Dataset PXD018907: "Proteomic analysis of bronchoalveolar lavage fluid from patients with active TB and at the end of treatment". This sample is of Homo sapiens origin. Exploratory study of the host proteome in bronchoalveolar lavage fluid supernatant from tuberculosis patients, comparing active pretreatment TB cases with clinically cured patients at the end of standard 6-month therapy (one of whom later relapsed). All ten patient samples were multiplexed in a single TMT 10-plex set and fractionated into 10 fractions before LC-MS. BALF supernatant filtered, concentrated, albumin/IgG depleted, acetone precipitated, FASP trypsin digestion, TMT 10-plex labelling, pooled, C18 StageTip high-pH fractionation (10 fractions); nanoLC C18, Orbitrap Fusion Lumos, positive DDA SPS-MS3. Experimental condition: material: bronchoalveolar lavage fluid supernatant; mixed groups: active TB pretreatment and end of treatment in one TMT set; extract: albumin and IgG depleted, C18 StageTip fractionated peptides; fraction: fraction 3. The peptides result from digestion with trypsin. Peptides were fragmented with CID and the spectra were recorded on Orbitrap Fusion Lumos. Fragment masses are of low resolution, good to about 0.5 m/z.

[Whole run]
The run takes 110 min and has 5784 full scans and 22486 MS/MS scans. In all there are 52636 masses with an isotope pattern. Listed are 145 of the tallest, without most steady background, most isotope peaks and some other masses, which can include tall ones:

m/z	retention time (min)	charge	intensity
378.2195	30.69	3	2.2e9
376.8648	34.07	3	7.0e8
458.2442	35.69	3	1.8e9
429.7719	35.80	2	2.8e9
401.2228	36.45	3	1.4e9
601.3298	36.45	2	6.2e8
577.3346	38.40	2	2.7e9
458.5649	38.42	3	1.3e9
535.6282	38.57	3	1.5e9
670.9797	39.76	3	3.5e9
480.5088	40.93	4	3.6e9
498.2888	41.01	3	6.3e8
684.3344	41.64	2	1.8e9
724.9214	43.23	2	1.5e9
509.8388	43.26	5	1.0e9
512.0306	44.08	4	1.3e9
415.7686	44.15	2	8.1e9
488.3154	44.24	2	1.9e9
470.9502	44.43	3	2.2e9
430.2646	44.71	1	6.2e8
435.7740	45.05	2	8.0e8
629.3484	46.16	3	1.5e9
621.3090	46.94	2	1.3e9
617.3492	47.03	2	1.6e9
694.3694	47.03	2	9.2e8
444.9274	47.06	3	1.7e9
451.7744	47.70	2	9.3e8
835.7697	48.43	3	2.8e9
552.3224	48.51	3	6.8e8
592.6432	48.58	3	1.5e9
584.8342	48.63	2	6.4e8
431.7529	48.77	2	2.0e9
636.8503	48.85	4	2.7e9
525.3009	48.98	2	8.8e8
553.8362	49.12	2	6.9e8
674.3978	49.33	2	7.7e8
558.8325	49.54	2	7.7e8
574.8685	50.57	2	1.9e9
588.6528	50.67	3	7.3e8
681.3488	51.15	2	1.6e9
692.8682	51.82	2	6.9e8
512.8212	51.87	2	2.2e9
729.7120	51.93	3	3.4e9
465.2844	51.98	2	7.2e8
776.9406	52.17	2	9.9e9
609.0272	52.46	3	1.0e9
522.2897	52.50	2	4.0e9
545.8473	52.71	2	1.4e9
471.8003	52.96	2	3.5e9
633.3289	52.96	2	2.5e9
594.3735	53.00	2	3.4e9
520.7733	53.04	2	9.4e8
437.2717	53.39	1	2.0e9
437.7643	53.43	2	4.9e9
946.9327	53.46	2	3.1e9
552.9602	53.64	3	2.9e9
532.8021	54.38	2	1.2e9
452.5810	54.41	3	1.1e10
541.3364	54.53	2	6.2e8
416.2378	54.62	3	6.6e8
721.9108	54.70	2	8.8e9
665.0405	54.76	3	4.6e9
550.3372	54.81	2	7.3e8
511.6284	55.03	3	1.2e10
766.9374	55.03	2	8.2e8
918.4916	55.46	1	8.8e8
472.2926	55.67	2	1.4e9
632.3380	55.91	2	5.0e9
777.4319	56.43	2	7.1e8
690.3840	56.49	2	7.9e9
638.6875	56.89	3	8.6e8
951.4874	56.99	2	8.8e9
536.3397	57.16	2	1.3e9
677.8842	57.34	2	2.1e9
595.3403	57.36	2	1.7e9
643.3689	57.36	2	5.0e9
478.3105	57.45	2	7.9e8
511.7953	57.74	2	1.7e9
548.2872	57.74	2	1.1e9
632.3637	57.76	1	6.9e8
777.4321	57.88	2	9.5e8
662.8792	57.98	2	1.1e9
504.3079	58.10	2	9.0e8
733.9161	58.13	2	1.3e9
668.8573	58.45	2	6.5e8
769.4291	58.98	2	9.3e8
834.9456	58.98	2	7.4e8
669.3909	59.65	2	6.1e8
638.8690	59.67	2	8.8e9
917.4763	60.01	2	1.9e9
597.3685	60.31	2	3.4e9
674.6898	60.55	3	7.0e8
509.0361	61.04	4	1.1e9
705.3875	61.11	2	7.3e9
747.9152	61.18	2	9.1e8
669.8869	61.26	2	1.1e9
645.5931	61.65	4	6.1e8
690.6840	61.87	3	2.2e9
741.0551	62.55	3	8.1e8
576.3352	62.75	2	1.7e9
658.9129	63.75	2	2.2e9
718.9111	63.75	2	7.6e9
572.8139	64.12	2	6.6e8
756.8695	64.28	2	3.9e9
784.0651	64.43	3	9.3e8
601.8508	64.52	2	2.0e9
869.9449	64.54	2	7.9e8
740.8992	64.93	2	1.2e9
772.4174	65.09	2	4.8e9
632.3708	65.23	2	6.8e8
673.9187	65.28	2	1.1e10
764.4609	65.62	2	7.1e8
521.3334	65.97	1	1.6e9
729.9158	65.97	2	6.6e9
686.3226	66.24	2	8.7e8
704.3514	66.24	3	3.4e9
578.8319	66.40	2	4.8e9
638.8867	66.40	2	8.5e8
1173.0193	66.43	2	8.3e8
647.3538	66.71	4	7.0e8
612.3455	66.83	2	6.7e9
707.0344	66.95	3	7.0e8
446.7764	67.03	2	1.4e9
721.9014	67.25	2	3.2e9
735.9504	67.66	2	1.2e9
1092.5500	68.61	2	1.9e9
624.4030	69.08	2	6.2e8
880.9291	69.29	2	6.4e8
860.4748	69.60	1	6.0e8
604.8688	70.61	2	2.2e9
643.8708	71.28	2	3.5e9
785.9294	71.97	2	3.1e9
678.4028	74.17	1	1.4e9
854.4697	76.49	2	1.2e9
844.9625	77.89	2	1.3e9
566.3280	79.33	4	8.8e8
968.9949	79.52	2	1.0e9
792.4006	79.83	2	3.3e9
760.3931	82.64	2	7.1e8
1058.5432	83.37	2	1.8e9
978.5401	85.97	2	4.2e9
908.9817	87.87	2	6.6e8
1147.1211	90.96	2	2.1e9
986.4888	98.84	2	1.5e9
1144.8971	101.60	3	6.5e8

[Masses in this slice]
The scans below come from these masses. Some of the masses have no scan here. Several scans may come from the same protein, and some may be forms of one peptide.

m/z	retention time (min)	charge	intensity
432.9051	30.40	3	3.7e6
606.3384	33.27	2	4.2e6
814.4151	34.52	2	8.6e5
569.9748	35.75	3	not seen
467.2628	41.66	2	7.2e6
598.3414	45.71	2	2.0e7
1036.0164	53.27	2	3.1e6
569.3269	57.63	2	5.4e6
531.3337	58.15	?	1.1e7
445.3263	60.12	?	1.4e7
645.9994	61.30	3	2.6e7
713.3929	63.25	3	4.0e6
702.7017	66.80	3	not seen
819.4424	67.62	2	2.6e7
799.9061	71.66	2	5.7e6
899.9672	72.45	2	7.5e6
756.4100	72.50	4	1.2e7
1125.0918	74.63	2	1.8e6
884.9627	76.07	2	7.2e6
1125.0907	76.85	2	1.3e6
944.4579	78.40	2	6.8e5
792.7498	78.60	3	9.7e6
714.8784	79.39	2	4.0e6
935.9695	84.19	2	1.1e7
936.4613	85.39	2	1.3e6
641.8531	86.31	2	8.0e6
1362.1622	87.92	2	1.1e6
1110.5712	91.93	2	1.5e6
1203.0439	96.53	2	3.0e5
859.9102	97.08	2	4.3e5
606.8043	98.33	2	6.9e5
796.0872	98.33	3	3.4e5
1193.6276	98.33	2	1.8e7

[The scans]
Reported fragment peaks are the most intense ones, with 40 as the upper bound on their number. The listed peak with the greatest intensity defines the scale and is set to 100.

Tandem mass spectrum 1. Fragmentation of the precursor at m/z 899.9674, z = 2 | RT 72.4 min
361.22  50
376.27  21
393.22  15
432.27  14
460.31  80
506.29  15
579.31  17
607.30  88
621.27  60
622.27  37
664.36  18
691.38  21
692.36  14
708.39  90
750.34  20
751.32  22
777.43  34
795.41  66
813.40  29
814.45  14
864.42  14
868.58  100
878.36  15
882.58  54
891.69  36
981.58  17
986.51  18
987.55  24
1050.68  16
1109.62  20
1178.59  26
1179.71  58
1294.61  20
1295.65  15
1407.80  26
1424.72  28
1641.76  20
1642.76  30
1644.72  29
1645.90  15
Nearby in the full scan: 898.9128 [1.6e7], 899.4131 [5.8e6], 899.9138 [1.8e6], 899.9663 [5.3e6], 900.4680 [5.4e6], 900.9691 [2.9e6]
Proposed sequence: (+229.16)-YLDETEQWEK(+229.16) [fair]
Peak annotations: 376.27 is y1 | 393.22 is b1 | 506.29 is b2 | 621.27 is b3 | 691.38 is y3 | 750.34 is b4 | 1178.59 is y7 | 1294.61 is b8 | 1295.65 is b8 13C

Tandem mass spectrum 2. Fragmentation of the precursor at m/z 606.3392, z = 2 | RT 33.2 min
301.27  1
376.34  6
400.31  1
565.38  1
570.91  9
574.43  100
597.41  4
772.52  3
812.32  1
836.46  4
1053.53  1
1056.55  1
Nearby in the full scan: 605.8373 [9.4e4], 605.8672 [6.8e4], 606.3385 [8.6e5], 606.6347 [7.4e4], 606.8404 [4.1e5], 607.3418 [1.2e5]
Proposed sequence: (+229.16)-AVSM(+15.99)SDK(+229.16) [fair]
Peak annotations: 301.27 is b1 | 376.34 is y1 | 400.31 is b2 | 597.41 is parent-H2O^2 | 836.46 is b6

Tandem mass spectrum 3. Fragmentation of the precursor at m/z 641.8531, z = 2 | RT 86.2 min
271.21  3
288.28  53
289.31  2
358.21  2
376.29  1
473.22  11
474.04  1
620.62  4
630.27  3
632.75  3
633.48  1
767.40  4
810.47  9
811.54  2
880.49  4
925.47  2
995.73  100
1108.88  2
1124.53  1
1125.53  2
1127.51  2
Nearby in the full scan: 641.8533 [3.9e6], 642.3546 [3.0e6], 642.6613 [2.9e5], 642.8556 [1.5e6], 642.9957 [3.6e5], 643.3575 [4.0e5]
Proposed sequence: (+229.16)-QDFFIDLR [firm]
Peak annotations: 271.21 is y2-NH3 | 288.28 is y2 | 358.21 is b1 | 473.22 is b2 | 474.04 is b2 13C | 632.75 is parent-H2O^2 | 767.40 is b4 | 810.47 is y6 | 811.54 is y6 13C | 880.49 is b5 | 925.47 is y7 | 995.73 is b6

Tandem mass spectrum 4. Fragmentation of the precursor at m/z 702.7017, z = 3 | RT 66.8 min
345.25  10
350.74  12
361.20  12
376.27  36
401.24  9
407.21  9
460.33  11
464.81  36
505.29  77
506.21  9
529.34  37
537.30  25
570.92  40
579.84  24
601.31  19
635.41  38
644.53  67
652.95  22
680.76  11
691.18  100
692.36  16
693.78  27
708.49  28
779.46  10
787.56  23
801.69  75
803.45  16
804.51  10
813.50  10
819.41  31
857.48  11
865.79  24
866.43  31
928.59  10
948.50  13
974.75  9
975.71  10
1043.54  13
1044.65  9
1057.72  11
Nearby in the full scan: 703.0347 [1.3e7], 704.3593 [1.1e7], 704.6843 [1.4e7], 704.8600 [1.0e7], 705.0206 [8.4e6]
Proposed sequence: (+229.16)-AVHYLDETEQWEK(+229.16) [firm]
Peak annotations: 350.74 is b4^2 | 376.27 is y1 | 407.21 is b5^2 | 464.81 is b6^2 | 505.29 is y2 | 506.21 is y2 13C | 529.34 is b7^2 | 537.30 is b3 | 570.92 is b8-H2O^2 | 579.84 is b8^2 | 635.41 is b9-H2O^2 | 644.53 is b9^2 | 691.18 is y3 | 692.36 is y3 13C | 708.49 is b10^2 | 801.69 is b11^2 | 813.50 is b5 | 819.41 is y4 | 865.79 is b12^2 | 928.59 is b6 | 948.50 is y5

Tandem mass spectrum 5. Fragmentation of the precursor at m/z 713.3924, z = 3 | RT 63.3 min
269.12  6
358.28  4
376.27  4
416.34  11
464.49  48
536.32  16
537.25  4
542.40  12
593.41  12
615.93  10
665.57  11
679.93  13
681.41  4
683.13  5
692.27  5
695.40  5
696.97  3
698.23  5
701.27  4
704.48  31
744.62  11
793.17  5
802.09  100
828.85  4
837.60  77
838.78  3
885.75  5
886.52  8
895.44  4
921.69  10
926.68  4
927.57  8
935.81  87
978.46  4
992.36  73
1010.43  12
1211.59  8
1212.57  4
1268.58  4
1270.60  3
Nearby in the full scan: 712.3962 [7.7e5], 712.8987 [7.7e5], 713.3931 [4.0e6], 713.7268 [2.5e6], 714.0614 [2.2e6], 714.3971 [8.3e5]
Proposed sequence: (+229.16)-QK(+229.16)PDGVFQEDAPVIH [firm]
Peak annotations: 269.12 is y2 | 464.49 is b4^2 | 536.32 is y5 | 537.25 is y5 13C | 542.40 is b6^2 | 615.93 is b7^2 | 679.93 is b8^2 | 744.62 is b9^2 | 802.09 is b10^2 | 837.60 is b11^2 | 926.68 is b13-H2O^2 | 927.57 is b4 | 935.81 is b13^2 | 992.36 is b14^2 | 1211.59 is y11 | 1212.57 is y11 13C

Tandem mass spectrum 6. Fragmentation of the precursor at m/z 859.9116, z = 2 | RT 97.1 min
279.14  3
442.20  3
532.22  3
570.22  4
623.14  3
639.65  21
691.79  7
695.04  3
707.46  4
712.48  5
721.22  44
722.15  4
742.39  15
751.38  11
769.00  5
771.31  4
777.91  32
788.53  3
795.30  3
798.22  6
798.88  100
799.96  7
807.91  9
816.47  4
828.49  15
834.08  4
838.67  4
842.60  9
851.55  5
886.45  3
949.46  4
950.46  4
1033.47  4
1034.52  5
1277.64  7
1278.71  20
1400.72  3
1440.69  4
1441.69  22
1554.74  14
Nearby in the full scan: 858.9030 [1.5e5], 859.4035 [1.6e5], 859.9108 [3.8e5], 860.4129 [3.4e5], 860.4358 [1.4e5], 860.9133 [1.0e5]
Proposed sequence: (+229.16)-VQLSNDFDEYIM(+15.99) [good]
Peak annotations: 279.14 is y2 | 442.20 is y3 | 570.22 is b3 | 639.65 is b4-H2O | 771.31 is b5 | 886.45 is b6 | 1033.47 is b7 | 1277.64 is b9 | 1440.69 is b10

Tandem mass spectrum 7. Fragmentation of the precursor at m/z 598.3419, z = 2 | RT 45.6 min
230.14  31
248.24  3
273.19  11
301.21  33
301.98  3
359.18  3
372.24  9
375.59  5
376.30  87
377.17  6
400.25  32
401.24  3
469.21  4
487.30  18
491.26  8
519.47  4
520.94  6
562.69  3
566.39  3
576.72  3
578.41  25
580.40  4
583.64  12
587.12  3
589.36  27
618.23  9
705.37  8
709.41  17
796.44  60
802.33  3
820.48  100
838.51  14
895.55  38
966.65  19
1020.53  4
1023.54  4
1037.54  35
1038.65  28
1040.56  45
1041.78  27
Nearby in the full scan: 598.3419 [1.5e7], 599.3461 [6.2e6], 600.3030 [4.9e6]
Proposed sequence: (+229.16)-AVSMSDK(+229.16) [firm]
Peak annotations: 273.19 is a1 | 301.21 is b1 | 359.18 is y1-NH3 | 372.24 is a2 | 376.30 is y1 | 377.17 is y1 13C | 400.25 is b2 | 401.24 is b2 13C | 469.21 is b3-H2O | 487.30 is b3 | 491.26 is y2 | 578.41 is y3 | 589.36 is parent-H2O^2 | 618.23 is b4 | 705.37 is b5 | 709.41 is y4 | 796.44 is y5 | 802.33 is b6-H2O | 820.48 is b6 | 895.55 is y6

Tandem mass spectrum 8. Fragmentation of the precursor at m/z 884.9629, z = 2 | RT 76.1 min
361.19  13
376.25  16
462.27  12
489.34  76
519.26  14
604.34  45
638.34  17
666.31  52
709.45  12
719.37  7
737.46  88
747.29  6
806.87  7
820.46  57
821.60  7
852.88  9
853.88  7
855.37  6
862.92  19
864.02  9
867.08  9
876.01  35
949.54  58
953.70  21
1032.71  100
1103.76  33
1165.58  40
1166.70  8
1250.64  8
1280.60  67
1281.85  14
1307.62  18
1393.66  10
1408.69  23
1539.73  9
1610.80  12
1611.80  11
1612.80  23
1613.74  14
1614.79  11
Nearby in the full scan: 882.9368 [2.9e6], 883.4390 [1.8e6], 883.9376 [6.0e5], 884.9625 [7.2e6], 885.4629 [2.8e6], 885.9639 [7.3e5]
Proposed sequence: (+229.16)-MTGFAPDTDDLK(+229.16) [firm]
Peak annotations: 361.19 is b1 | 376.25 is y1 | 462.27 is b2 | 489.34 is y2 | 519.26 is b3 | 604.34 is y3 | 638.34 is a4 | 666.31 is b4 | 709.45 is a5 | 737.46 is b5 | 820.46 is y5 | 821.60 is y5 13C | 876.01 is parent-H2O^2 | 949.54 is b7 | 1032.71 is y7 | 1103.76 is y8 | 1165.58 is b9 | 1166.70 is b9 13C | 1250.64 is y9 | 1280.60 is b10 | 1307.62 is y10 | 1393.66 is b11 | 1408.69 is y11

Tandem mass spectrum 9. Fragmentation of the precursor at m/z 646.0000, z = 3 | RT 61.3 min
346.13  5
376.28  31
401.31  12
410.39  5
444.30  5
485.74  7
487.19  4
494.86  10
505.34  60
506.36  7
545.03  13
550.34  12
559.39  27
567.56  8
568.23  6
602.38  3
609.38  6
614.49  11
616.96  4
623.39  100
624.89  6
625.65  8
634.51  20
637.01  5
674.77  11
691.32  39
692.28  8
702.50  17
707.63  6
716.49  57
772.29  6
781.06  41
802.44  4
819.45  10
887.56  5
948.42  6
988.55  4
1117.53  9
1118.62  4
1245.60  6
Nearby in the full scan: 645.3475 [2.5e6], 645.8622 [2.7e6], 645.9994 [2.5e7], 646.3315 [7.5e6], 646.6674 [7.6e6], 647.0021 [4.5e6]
Against scan 4, the neutral mass is about 170.11 Da lighter. The peaks in common include scan 4's y1, y2, y3, y4 and y5. Moved by the same mass, divided by the ion's charge: scan 4's b7^2 to 444.30 (b5^2 here), b8^2 to 494.86 (b6^2 here), b9^2 to 559.39 (b7^2 here), b10^2 to 623.39 (b8^2 here), b11^2 to 716.49 (b9^2 here).
Proposed sequence: (+229.16)-HYLDETEQWEK(+229.16) [firm]
Peak annotations: 346.13 is y3^2 | 376.28 is y1 | 410.39 is y4^2 | 444.30 is b5^2 | 485.74 is b6-H2O^2 | 494.86 is b6^2 | 505.34 is y2 | 506.36 is y2 13C | 550.34 is b7-H2O^2 | 559.39 is b7^2 | 614.49 is b8-H2O^2 | 623.39 is b8^2 | 691.32 is y3 | 692.28 is y3 13C | 716.49 is b9^2 | 781.06 is b10^2 | 802.44 is y4-NH3 | 819.45 is y4 | 887.56 is b5 | 948.42 is y5 | 988.55 is b6 | 1117.53 is b7 | 1118.62 is b7 13C | 1245.60 is b8

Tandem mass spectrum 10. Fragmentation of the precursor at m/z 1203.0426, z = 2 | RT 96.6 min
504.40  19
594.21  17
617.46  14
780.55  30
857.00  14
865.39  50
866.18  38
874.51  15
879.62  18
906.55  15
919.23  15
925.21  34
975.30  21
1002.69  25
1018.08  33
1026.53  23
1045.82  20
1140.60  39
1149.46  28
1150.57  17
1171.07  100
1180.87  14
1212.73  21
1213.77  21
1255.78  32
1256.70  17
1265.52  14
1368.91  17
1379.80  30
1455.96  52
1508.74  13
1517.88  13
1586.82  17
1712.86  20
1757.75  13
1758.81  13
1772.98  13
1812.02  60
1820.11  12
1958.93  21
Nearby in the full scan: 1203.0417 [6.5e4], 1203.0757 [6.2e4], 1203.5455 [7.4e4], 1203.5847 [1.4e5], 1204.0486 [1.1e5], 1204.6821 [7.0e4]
Proposed sequence: (+229.16)-QC(+57.02)QDLGAFTESM(+15.99)VVFGC(+57.02)PN [good]
Peak annotations: 594.21 is y5 | 874.51 is b5 | 1002.69 is b7 | 1026.53 is y9 | 1149.46 is b8 | 1150.57 is b8 13C | 1379.80 is b10 | 1712.86 is b13 | 1812.02 is b14 | 1958.93 is b15

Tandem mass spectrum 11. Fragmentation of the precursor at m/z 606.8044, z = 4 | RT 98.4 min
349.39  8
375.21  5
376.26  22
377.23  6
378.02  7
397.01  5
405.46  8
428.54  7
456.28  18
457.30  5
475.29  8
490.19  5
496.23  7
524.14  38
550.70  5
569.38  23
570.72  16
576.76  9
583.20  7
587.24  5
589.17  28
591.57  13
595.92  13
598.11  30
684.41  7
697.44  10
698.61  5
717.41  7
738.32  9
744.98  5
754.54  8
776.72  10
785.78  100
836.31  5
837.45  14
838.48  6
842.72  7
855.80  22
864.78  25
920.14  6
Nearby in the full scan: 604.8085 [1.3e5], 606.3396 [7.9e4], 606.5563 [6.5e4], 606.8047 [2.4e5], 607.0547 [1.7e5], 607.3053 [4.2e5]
Proposed sequence: no confident match

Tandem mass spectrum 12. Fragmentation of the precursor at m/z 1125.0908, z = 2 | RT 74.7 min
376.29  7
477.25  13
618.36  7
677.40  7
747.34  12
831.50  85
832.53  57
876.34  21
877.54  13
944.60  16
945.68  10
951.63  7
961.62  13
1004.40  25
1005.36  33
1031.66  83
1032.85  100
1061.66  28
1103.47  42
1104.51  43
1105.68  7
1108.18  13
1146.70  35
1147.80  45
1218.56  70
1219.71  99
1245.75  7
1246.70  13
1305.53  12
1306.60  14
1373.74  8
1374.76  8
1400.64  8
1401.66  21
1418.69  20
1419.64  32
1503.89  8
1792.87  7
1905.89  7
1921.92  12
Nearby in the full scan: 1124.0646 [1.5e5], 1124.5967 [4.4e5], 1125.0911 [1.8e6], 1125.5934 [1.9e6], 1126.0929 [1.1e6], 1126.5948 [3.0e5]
Proposed sequence: (+229.16)-DIC(+57.02)EEQVN(+0.98)SLPGSITK(+229.16) [firm]
Peak annotations: 376.29 is y1 | 477.25 is y2 | 618.36 is b3 | 677.40 is y4 | 747.34 is b4 | 831.50 is y6 | 832.53 is y6 13C | 876.34 is b5 | 877.54 is b5 13C | 944.60 is y7 | 945.68 is y7 13C | 1004.40 is b6 | 1031.66 is y8 | 1103.47 is b7 | 1146.70 is y9 | 1218.56 is b8 | 1245.75 is y10 | 1305.53 is b9 | 1373.74 is y11 | 1374.76 is y11 13C | 1400.64 is b10-H2O | 1401.66 is b10-NH3 | 1418.69 is b10

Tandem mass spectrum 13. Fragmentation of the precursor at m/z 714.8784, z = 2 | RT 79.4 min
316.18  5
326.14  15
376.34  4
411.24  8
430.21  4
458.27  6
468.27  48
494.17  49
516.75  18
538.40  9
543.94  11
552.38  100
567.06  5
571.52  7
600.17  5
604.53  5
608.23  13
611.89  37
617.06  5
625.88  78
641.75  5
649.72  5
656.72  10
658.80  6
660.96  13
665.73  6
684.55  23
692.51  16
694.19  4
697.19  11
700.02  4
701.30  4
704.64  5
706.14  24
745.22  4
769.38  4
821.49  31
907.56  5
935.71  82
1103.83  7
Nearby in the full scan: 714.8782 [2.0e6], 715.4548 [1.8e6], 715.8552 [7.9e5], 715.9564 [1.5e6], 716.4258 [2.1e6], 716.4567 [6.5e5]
Proposed sequence: (+229.16)-VELLHNPAFC(+57.02) [firm]
Peak annotations: 326.14 is y2 | 411.24 is b5^2 | 430.21 is a2 | 458.27 is b2 | 468.27 is b6^2 | 494.17 is y4 | 516.75 is b7^2 | 552.38 is b8^2 | 571.52 is b3 | 608.23 is y5 | 625.88 is b9^2 | 684.55 is b4 | 706.14 is parent-H2O^2 | 745.22 is y6 | 821.49 is b5 | 907.56 is a6 | 935.71 is b6 | 1103.83 is b8

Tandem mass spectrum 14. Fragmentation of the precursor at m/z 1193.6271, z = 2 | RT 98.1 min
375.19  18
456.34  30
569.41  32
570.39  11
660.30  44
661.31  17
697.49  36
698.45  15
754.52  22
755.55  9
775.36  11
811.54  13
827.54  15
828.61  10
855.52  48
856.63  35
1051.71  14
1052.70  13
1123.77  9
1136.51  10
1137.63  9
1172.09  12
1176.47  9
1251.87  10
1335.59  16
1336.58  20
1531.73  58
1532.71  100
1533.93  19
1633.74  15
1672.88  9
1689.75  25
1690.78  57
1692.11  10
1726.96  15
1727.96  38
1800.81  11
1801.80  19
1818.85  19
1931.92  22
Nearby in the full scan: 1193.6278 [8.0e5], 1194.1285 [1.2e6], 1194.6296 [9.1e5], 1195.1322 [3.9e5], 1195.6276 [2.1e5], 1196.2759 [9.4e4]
Proposed sequence: (+229.16)-ILLQGTPVAQMTEDAVDAER [good] / (+229.16)-ILLQGTPVAQMTEDAIDGER [speculative]
More than one peptide fits the precursor and some of the fragments.
Peak annotations, assuming the first: 375.19 is y3 | 456.34 is b2 | 569.41 is b3 | 570.39 is b3 13C | 660.30 is y6 | 661.31 is y6 13C | 697.49 is b4 | 698.45 is b4 13C | 754.52 is b5 | 755.55 is b5 13C | 775.36 is y7 | 827.54 is a6 | 855.52 is b6 | 1051.71 is b8 | 1136.51 is y10 | 1137.63 is y10 13C | 1335.59 is y12 | 1531.73 is y14 | 1689.75 is y16 | 1726.96 is b14 | 1800.81 is y17-NH3

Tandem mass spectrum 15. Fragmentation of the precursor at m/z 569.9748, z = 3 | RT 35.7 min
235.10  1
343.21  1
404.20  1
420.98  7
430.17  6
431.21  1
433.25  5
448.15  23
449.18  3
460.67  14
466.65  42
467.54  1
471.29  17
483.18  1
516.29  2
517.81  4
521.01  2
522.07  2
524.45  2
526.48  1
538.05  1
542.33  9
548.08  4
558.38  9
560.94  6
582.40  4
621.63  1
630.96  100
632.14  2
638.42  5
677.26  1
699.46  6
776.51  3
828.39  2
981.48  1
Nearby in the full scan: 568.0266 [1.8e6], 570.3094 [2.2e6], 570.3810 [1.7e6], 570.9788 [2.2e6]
Proposed sequence: FYHPEK(+229.16)EDGK(+229.16) [firm]
Peak annotations: 420.98 is y7^3 | 430.17 is b3-H2O | 431.21 is b3-H2O 13C | 433.25 is y2 | 448.15 is b3 | 449.18 is b3 13C | 460.67 is y8-H2O^3 | 466.65 is y8^3 | 516.29 is b6^2 | 517.81 is y5^2 | 521.01 is y9^3 | 582.40 is y6^2 | 630.96 is y7^2 | 638.42 is b8^2 | 699.46 is y8^2

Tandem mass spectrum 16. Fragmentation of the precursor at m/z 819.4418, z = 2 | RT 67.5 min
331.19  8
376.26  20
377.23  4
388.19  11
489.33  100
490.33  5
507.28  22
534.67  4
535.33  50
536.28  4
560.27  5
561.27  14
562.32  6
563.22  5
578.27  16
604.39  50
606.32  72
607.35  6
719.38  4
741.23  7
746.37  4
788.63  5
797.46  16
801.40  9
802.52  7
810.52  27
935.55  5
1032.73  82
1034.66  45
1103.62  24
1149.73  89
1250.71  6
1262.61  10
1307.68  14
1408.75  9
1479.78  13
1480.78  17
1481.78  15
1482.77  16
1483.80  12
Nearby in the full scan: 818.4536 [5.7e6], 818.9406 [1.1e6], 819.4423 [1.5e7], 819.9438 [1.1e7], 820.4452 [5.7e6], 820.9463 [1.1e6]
Compared with scan 8, this peptide measures about 131.04 Da lighter. Recurring here: scan 8's y1, y2, y3, y7, y8, y9 and y10. Moved by the same mass: scan 8's b2 to 331.19 (b1 here), b3 to 388.19 (b2 here), b4 to 535.33 (b3 here), b5 to 606.32 (b4 here), b9 to 1034.66 (b8 here).
Proposed sequence: (+229.16)-TGFAPDTDDLK(+229.16) [firm]
Peak annotations: 331.19 is b1 | 376.26 is y1 | 377.23 is y1 13C | 388.19 is b2 | 489.33 is y2 | 490.33 is y2 13C | 507.28 is a3 | 535.33 is b3 | 536.28 is b3 13C | 578.27 is a4 | 604.39 is y3 | 606.32 is b4 | 607.35 is b4 13C | 719.38 is y4 | 801.40 is b6-NH3 | 810.52 is parent-H2O^2 | 935.55 is y6 | 1032.73 is y7 | 1034.66 is b8 | 1103.62 is y8 | 1250.71 is y9 | 1262.61 is b10 | 1307.68 is y10

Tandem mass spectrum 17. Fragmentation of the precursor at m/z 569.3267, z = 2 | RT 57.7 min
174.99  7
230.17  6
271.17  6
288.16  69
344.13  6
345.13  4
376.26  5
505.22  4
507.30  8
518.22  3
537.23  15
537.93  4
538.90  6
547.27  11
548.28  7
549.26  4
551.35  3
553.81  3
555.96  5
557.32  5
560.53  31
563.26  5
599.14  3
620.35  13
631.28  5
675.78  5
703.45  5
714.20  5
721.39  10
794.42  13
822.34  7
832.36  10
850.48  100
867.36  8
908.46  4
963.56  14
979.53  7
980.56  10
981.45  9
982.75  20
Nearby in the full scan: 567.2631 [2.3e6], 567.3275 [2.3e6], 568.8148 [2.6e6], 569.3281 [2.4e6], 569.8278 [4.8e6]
Proposed sequence: (+229.16)-NYITELR [firm]
Peak annotations: 174.99 is y1 | 271.17 is y2-NH3 | 288.16 is y2 | 344.13 is b1 | 507.30 is b2 | 518.22 is y4 | 560.53 is parent-H2O^2 | 620.35 is b3 | 631.28 is y5 | 703.45 is b4-H2O | 721.39 is b4 | 794.42 is y6 | 832.36 is b5-H2O | 850.48 is b5 | 963.56 is b6

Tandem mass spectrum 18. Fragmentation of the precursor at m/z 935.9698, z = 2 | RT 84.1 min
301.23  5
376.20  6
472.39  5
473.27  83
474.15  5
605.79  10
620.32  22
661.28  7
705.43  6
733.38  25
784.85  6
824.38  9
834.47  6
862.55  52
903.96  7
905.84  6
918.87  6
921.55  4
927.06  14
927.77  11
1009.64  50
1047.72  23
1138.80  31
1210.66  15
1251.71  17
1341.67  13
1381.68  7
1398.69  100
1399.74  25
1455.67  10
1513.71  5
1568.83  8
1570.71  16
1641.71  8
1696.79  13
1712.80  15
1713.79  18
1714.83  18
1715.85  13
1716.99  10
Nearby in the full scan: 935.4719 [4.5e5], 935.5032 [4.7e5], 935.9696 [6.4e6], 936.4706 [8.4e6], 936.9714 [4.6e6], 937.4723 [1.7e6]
Proposed sequence: (+229.16)-AGDFLEANYMNLQR [firm]
Peak annotations: 301.23 is b1 | 473.27 is b3 | 474.15 is b3 13C | 620.32 is b4 | 661.28 is y5 | 705.43 is a5 | 733.38 is b5 | 824.38 is y6 | 834.47 is a6 | 862.55 is b6 | 921.55 is y7-NH3 | 927.06 is parent-H2O^2 | 1009.64 is y8 | 1047.72 is b8 | 1210.66 is b9 | 1251.71 is y10 | 1341.67 is b10 | 1381.68 is y11-NH3 | 1398.69 is y11 | 1399.74 is y11 13C | 1455.67 is b11 | 1513.71 is y12 | 1568.83 is b12 | 1570.71 is y13 | 1696.79 is b13

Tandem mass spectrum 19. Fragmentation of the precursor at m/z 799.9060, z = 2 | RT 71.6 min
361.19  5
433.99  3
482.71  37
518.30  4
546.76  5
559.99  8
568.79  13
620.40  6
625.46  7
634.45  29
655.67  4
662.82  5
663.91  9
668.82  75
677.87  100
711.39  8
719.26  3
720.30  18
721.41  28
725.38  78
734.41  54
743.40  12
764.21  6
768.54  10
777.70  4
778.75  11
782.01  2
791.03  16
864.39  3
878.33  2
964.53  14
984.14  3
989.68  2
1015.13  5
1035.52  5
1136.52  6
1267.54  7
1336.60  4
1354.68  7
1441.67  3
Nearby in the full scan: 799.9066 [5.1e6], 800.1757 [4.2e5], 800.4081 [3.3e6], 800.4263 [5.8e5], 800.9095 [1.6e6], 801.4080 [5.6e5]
Proposed sequence: (+229.16)-YRGDQDATMSIL [firm]
Peak annotations: 482.71 is b6^2 | 518.30 is b7^2 | 559.99 is b8-H2O^2 | 568.79 is b8^2 | 634.45 is b9^2 | 668.82 is b10-H2O^2 | 677.87 is b10^2 | 721.41 is b4 | 725.38 is b11-H2O^2 | 734.41 is b11^2 | 791.03 is parent-H2O^2 | 878.33 is y8 | 964.53 is b6 | 1035.52 is b7 | 1136.52 is b8 | 1267.54 is b9 | 1336.60 is b10-H2O | 1354.68 is b10

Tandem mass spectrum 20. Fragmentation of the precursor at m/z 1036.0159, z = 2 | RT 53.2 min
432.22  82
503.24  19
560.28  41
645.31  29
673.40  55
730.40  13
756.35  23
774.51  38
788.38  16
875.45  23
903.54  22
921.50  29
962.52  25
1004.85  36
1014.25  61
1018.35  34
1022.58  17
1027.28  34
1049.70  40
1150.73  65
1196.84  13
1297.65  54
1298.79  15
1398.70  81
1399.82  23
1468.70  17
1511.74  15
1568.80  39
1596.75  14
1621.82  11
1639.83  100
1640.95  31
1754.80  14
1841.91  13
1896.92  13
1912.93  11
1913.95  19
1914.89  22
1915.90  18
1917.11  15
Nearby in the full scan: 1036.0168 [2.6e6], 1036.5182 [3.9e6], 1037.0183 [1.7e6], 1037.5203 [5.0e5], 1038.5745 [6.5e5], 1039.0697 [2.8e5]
Proposed sequence: (+229.16)-SDAGLTFTSSSGQQTAQR [firm]
Peak annotations: 432.22 is b2 | 503.24 is b3 | 560.28 is b4 | 645.31 is a5 | 673.40 is b5 | 756.35 is b6-H2O or y14^2 | 774.51 is b6 | 788.38 is y7 | 875.45 is y8 | 903.54 is b7-H2O | 921.50 is b7 | 962.52 is y9 | 1022.58 is b8 | 1027.28 is parent-H2O^2 | 1049.70 is y10 | 1150.73 is y11 | 1297.65 is y12 | 1298.79 is y12 13C | 1398.70 is y13 | 1399.82 is y13 13C | 1468.70 is b13 | 1511.74 is y14 | 1568.80 is y15 | 1596.75 is b14 | 1621.82 is y16-H2O | 1639.83 is y16 | 1640.95 is y16 13C | 1754.80 is y17 | 1896.92 is b17

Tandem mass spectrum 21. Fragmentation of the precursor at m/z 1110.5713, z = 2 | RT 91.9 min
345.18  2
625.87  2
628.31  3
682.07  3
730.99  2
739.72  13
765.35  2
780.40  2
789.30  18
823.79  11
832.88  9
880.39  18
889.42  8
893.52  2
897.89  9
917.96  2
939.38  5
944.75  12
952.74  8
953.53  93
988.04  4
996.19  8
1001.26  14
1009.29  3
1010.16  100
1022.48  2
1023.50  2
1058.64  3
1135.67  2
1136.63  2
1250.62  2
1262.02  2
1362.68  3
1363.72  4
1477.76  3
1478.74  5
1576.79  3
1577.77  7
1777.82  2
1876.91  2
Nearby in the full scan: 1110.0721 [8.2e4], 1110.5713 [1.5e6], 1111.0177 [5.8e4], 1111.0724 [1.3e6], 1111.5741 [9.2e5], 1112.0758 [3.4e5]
Proposed sequence: (+229.16)-DAPDHQELNLDVSLQLPS [firm]
Peak annotations: 345.18 is b1 | 628.31 is b4 | 682.07 is b10^2 | 739.72 is b11^2 | 765.35 is b5 | 789.30 is b12^2 | 823.79 is b13-H2O^2 or b13-NH3^2 | 832.88 is b13^2 | 880.39 is b14-H2O^2 or b14-NH3^2 | 893.52 is b6 | 952.74 is b15^2 | 1022.48 is b7 | 1023.50 is b7 13C | 1135.67 is b8 | 1362.68 is b10 | 1477.76 is b11 | 1576.79 is b12 | 1876.91 is a15

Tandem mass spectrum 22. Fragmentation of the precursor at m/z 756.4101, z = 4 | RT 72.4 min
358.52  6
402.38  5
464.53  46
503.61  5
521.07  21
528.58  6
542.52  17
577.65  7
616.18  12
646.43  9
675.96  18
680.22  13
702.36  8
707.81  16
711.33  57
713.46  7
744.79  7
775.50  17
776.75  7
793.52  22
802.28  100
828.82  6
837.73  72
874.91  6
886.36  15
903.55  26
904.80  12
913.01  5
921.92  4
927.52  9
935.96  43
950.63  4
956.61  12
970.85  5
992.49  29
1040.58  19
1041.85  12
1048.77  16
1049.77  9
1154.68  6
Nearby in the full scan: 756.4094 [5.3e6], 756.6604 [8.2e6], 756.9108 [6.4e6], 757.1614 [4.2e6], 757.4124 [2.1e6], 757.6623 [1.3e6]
Against scan 5, this peptide measures about 884.46 Da heavier. Shared peaks include scan 5's b4^2, b6^2, b7^2, b8^2, b10^2, b11^2, b13^2 and b14^2.
Proposed sequence: (+229.16)-QK(+229.16)PDGVFQEDAPVIHQEMIGGLR [firm]
Peak annotations: 402.38 is y4 | 464.53 is b4^2 | 521.07 is y9^2 | 542.52 is b6^2 | 577.65 is y10^2 | 616.18 is b7^2 | 646.43 is y6 | 680.22 is b8^2 | 707.81 is b15^3 | 711.33 is y13^2 | 775.50 is y7 | 802.28 is b10^2 | 837.73 is b11^2 | 886.36 is b12^2 | 903.55 is y8 | 935.96 is b13^2 | 956.61 is a5 | 970.85 is y17^2 | 992.49 is b14^2 | 1040.58 is y9 | 1048.77 is y19^2 | 1154.68 is y21^2

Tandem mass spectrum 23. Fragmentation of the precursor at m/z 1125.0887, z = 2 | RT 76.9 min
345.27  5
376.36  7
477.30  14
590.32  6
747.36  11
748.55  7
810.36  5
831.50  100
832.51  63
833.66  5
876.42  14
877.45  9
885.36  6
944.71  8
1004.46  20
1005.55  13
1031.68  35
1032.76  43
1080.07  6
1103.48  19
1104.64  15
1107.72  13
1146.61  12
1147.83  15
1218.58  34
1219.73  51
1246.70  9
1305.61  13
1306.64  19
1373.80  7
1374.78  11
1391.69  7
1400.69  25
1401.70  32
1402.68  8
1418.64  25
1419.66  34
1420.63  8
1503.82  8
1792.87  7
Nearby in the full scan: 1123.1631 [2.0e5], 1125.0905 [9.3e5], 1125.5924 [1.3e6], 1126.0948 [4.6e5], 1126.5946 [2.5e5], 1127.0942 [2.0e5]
The same precursor as scan 12, but 2 min later. Recurring here: that scan's b10, y1, y2, y6, y7, y8, y9 and y11.
Proposed sequence: (+229.16)-DIC(+57.02)EEQVN(+0.98)SLPGSITK(+229.16) [firm]
Peak annotations: 345.27 is b1 | 376.36 is y1 | 477.30 is y2 | 747.36 is b4 | 831.50 is y6 | 832.51 is y6 13C | 876.42 is b5 | 877.45 is b5 13C | 944.71 is y7 | 1004.46 is b6 | 1005.55 is b6 13C | 1031.68 is y8 | 1103.48 is b7 | 1104.64 is b7 13C | 1146.61 is y9 | 1218.58 is b8 | 1305.61 is b9 | 1373.80 is y11 | 1400.69 is b10-H2O | 1401.70 is b10-NH3 | 1402.68 is b10-NH3 13C | 1418.64 is b10

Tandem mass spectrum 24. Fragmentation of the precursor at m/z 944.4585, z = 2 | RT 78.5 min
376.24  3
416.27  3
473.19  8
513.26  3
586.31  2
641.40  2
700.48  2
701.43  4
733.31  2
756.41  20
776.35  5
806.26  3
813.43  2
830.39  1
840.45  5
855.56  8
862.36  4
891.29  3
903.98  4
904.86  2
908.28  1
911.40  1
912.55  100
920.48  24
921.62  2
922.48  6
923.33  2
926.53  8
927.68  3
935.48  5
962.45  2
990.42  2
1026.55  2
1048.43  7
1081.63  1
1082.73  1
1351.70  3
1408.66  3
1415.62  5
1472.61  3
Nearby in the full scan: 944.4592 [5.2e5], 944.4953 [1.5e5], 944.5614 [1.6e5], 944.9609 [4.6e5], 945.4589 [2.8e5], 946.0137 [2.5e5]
Relative to scan 18, this peptide measures about 16.98 Da heavier. Recurring here: scan 18's b3 and b6. Moved by the same mass: scan 18's b11 to 1472.61, y11 to 1415.62.
Proposed sequence: (+229.16)-AGDFLEAN(+0.98)YM(+15.99)NLQR [tentative]
Peak annotations: 416.27 is y3 | 473.19 is b3 | 513.26 is y4-NH3 | 840.45 is y6 | 862.36 is b6 | 935.48 is parent-H2O^2 | 1048.43 is b8 | 1415.62 is y11 | 1472.61 is b11

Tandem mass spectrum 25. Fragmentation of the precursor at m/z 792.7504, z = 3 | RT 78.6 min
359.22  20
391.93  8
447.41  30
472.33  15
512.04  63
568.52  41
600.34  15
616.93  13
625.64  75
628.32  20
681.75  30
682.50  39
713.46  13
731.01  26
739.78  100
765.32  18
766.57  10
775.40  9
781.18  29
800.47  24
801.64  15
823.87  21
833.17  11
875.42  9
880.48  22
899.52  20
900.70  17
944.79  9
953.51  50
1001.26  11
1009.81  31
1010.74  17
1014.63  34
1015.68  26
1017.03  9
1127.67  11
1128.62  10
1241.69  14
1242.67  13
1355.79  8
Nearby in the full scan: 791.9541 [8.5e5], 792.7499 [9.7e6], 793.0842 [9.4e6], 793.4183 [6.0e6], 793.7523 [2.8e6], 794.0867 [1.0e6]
Compared with scan 21, this peptide measures about 156.10 Da heavier. The peaks in common include scan 21's b4, b5, b10^2 and b11^2.
Proposed sequence: (+229.16)-DAPDHQELNLDVSLQLPSR [firm]
Peak annotations: 359.22 is y3 | 447.41 is b6^2 | 472.33 is y4 | 512.04 is b7^2 | 568.52 is b8^2 | 600.34 is y5 | 625.64 is b9^2 | 628.32 is b4 | 681.75 is b10^2 | 713.46 is y6 | 739.78 is b11^2 | 765.32 is b5 | 800.47 is y7 | 801.64 is y7 13C | 823.87 is b13-NH3^2 or b13-H2O^2 | 875.42 is b6-H2O or y15^2 | 899.52 is y8 | 1009.81 is b16^2 | 1014.63 is y9 | 1015.68 is y9 13C | 1127.67 is y10 | 1241.69 is y11 | 1242.67 is y11 13C

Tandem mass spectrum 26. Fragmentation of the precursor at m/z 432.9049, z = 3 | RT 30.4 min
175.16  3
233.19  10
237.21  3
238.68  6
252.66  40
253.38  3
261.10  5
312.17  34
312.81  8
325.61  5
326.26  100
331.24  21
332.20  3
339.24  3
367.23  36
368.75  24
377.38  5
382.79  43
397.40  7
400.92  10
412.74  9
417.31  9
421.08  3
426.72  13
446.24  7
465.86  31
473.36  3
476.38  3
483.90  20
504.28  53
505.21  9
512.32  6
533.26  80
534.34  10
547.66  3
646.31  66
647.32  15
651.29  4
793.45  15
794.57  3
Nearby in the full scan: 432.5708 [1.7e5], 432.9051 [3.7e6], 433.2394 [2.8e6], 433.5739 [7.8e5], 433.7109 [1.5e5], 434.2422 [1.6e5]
Proposed sequence: (+229.16)-HHFISDGVR [firm]
Peak annotations: 175.16 is y1 | 252.66 is b2^2 | 326.26 is b3^2 | 331.24 is y3 | 339.24 is a1 | 367.23 is b1 | 382.79 is b4^2 | 397.40 is y7^2 | 417.31 is b5-H2O^2 | 426.72 is b5^2 | 446.24 is y4 | 465.86 is y8^2 | 476.38 is a2 | 483.90 is b6^2 | 504.28 is b2 | 505.21 is b2 13C | 512.32 is b7^2 | 533.26 is y5 | 534.34 is y5 13C | 646.31 is y6 | 647.32 is y6 13C | 651.29 is b3 | 793.45 is y7 | 794.57 is y7 13C

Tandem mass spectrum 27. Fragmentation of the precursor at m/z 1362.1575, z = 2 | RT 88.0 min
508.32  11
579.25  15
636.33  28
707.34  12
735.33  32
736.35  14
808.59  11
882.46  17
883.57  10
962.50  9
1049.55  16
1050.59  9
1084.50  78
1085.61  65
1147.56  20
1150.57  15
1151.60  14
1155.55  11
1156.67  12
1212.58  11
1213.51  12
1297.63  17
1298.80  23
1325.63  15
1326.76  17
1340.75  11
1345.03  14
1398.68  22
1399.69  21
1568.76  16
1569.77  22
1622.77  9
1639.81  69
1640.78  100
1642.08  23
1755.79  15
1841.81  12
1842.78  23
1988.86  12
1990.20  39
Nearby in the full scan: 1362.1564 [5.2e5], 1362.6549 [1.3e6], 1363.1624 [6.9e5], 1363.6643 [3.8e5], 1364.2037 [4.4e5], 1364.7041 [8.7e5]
Relative to scan 20, the neutral mass is about 652.28 Da heavier. Recurring here: scan 20's y9, y10, y11, y12, y13, y15 and y16. Shifted by that mass: scan 20's b2 to 1084.50 (b8 here), b3 to 1155.55 (b9 here), b4 to 1212.58 (b10 here), b5 to 1325.63 (b11 here).
Proposed sequence: (+229.16)-DYAGVFSDAGLTFTSSSGQQTAQR [firm]
Peak annotations: 508.32 is b2 | 579.25 is b3 | 636.33 is b4 | 707.34 is a5 | 735.33 is b5 | 736.35 is b5 13C | 882.46 is b6 | 883.57 is b6 13C | 962.50 is y9 | 1049.55 is y10 | 1050.59 is y10 13C | 1084.50 is b8 | 1085.61 is b8 13C | 1150.57 is y11 | 1155.55 is b9 | 1212.58 is b10 | 1297.63 is y12 | 1325.63 is b11 | 1398.68 is y13 | 1399.69 is y13 13C | 1568.76 is y15 | 1622.77 is y16-NH3 | 1639.81 is y16 | 1841.81 is y18 | 1988.86 is y19

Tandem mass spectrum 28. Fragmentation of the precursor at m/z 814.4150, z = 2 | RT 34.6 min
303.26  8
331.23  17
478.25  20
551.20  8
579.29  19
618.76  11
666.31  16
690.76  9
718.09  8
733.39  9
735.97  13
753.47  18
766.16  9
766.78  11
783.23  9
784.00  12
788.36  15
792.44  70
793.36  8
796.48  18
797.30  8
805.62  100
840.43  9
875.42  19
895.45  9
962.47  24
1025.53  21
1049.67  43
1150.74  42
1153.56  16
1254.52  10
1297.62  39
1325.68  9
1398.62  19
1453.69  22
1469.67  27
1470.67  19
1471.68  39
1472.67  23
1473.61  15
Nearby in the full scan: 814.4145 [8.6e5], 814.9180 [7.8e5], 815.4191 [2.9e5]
Compared with scan 20, this peptide measures about 443.20 Da lighter. The peaks in common include scan 20's y7, y8, y9, y10, y11 and y12. Shifted by that mass: scan 20's b6 to 331.23 (b1 here), b7 to 478.25 (b2 here), b8 to 579.29 (b3 here), b13 to 1025.53 (b8 here), b14 to 1153.56 (b9 here).
Proposed sequence: (+229.16)-TFTSSSGQQTAQR [firm]
Peak annotations: 331.23 is b1 | 478.25 is b2 | 551.20 is a3 | 579.29 is b3 | 666.31 is b4 | 753.47 is b5 | 788.36 is y7 | 805.62 is parent-H2O^2 | 840.43 is b6 | 875.42 is y8 | 962.47 is y9 | 1025.53 is b8 | 1049.67 is y10 | 1150.74 is y11 | 1153.56 is b9 | 1254.52 is b10 | 1297.62 is y12 | 1325.68 is b11 | 1453.69 is b12

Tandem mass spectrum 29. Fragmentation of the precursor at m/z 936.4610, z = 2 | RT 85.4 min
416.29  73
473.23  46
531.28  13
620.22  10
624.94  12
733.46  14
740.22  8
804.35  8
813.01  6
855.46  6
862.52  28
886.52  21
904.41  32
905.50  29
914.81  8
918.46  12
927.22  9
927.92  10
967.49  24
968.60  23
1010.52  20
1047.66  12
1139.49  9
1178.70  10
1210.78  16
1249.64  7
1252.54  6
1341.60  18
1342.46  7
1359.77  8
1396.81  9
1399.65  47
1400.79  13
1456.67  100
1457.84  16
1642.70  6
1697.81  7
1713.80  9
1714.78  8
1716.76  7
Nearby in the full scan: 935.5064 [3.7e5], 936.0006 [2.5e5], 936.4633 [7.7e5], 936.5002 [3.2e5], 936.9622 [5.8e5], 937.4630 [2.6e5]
Relative to scan 18, the neutral mass is about 0.98 Da heavier. The peaks in common include that scan's b3, b4, b5, b6, b8, b9 and b10.
Proposed sequence: (+229.16)-AGDFLEANYMN(+0.98)LQR [firm]
Peak annotations: 416.29 is y3 | 473.23 is b3 | 531.28 is y4 | 620.22 is b4 | 733.46 is b5 | 862.52 is b6 | 927.22 is parent-H2O^2 | 1010.52 is y8 | 1047.66 is b8 | 1139.49 is y9 | 1210.78 is b9 | 1252.54 is y10 | 1341.60 is b10 | 1342.46 is b10 13C | 1399.65 is y11 | 1400.79 is y11 13C | 1456.67 is b11 | 1457.84 is b11 13C | 1697.81 is b13

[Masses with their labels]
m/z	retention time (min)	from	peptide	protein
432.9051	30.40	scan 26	(+229.16)-HHFISDGVR	C3
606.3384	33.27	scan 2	(+229.16)-AVSM(+15.99)SDK(+229.16) (uncertain)	C3, if the peptide is right
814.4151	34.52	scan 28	(+229.16)-TFTSSSGQQTAQR	C3
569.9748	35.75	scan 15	FYHPEK(+229.16)EDGK(+229.16)	C3
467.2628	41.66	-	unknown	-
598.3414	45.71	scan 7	(+229.16)-AVSMSDK(+229.16)	C3
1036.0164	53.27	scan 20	(+229.16)-SDAGLTFTSSSGQQTAQR	C3
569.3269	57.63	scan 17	(+229.16)-NYITELR	C3
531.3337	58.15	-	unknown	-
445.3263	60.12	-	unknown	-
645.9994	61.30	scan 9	(+229.16)-HYLDETEQWEK(+229.16)	C3
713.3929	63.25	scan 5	(+229.16)-QK(+229.16)PDGVFQEDAPVIH	C3
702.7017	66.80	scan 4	(+229.16)-AVHYLDETEQWEK(+229.16)	C3
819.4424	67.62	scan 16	(+229.16)-TGFAPDTDDLK(+229.16)	C3
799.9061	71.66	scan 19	(+229.16)-YRGDQDATMSIL	C3
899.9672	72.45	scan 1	(+229.16)-YLDETEQWEK(+229.16) (uncertain)	C3, if the peptide is right
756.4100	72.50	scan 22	(+229.16)-QK(+229.16)PDGVFQEDAPVIHQEMIGGLR	C3
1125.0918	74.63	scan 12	(+229.16)-DIC(+57.02)EEQVN(+0.98)SLPGSITK(+229.16)	C3
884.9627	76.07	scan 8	(+229.16)-MTGFAPDTDDLK(+229.16)	C3
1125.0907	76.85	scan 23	(+229.16)-DIC(+57.02)EEQVN(+0.98)SLPGSITK(+229.16)	C3
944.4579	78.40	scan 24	(+229.16)-AGDFLEAN(+0.98)YM(+15.99)NLQR (uncertain)	C3, if the peptide is right
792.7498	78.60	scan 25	(+229.16)-DAPDHQELNLDVSLQLPSR	C3
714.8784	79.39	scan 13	(+229.16)-VELLHNPAFC(+57.02)	C3
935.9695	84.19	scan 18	(+229.16)-AGDFLEANYMNLQR	C3
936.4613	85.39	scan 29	(+229.16)-AGDFLEANYMN(+0.98)LQR	C3
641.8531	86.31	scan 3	(+229.16)-QDFFIDLR	C3
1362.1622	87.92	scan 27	(+229.16)-DYAGVFSDAGLTFTSSSGQQTAQR	C3
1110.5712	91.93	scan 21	(+229.16)-DAPDHQELNLDVSLQLPS	C3
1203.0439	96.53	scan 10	(+229.16)-QC(+57.02)QDLGAFTESM(+15.99)VVFGC(+57.02)PN	C3
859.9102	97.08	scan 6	(+229.16)-VQLSNDFDEYIM(+15.99)	C3
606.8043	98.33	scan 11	unknown	-
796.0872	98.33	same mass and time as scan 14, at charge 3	(+229.16)-ILLQGTPVAQMTEDAVDAER	C3
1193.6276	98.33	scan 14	(+229.16)-ILLQGTPVAQMTEDAVDAER	C3

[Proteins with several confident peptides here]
- Scans 3, 4, 5, 6, 7, 8, 9, 10, 12, 13, 14, 15, 16, 17, 18, 19, 20, 21, 22, 23, 25, 26, 27, 28 and 29: 23 peptides of Complement C3 (C3, P01024). These scans cover residues 634-657, 729-735, 806-812, 827-834, 864-873, 918-926, 980-999, 1024-1036, 1112-1134, 1156-1185, 1285-1303, 1392-1403, 1408-1419, 1492-1501, 1552-1563 and 1645-1663 of its 1663 residues. Scans 1, 2 and 24 may belong here too.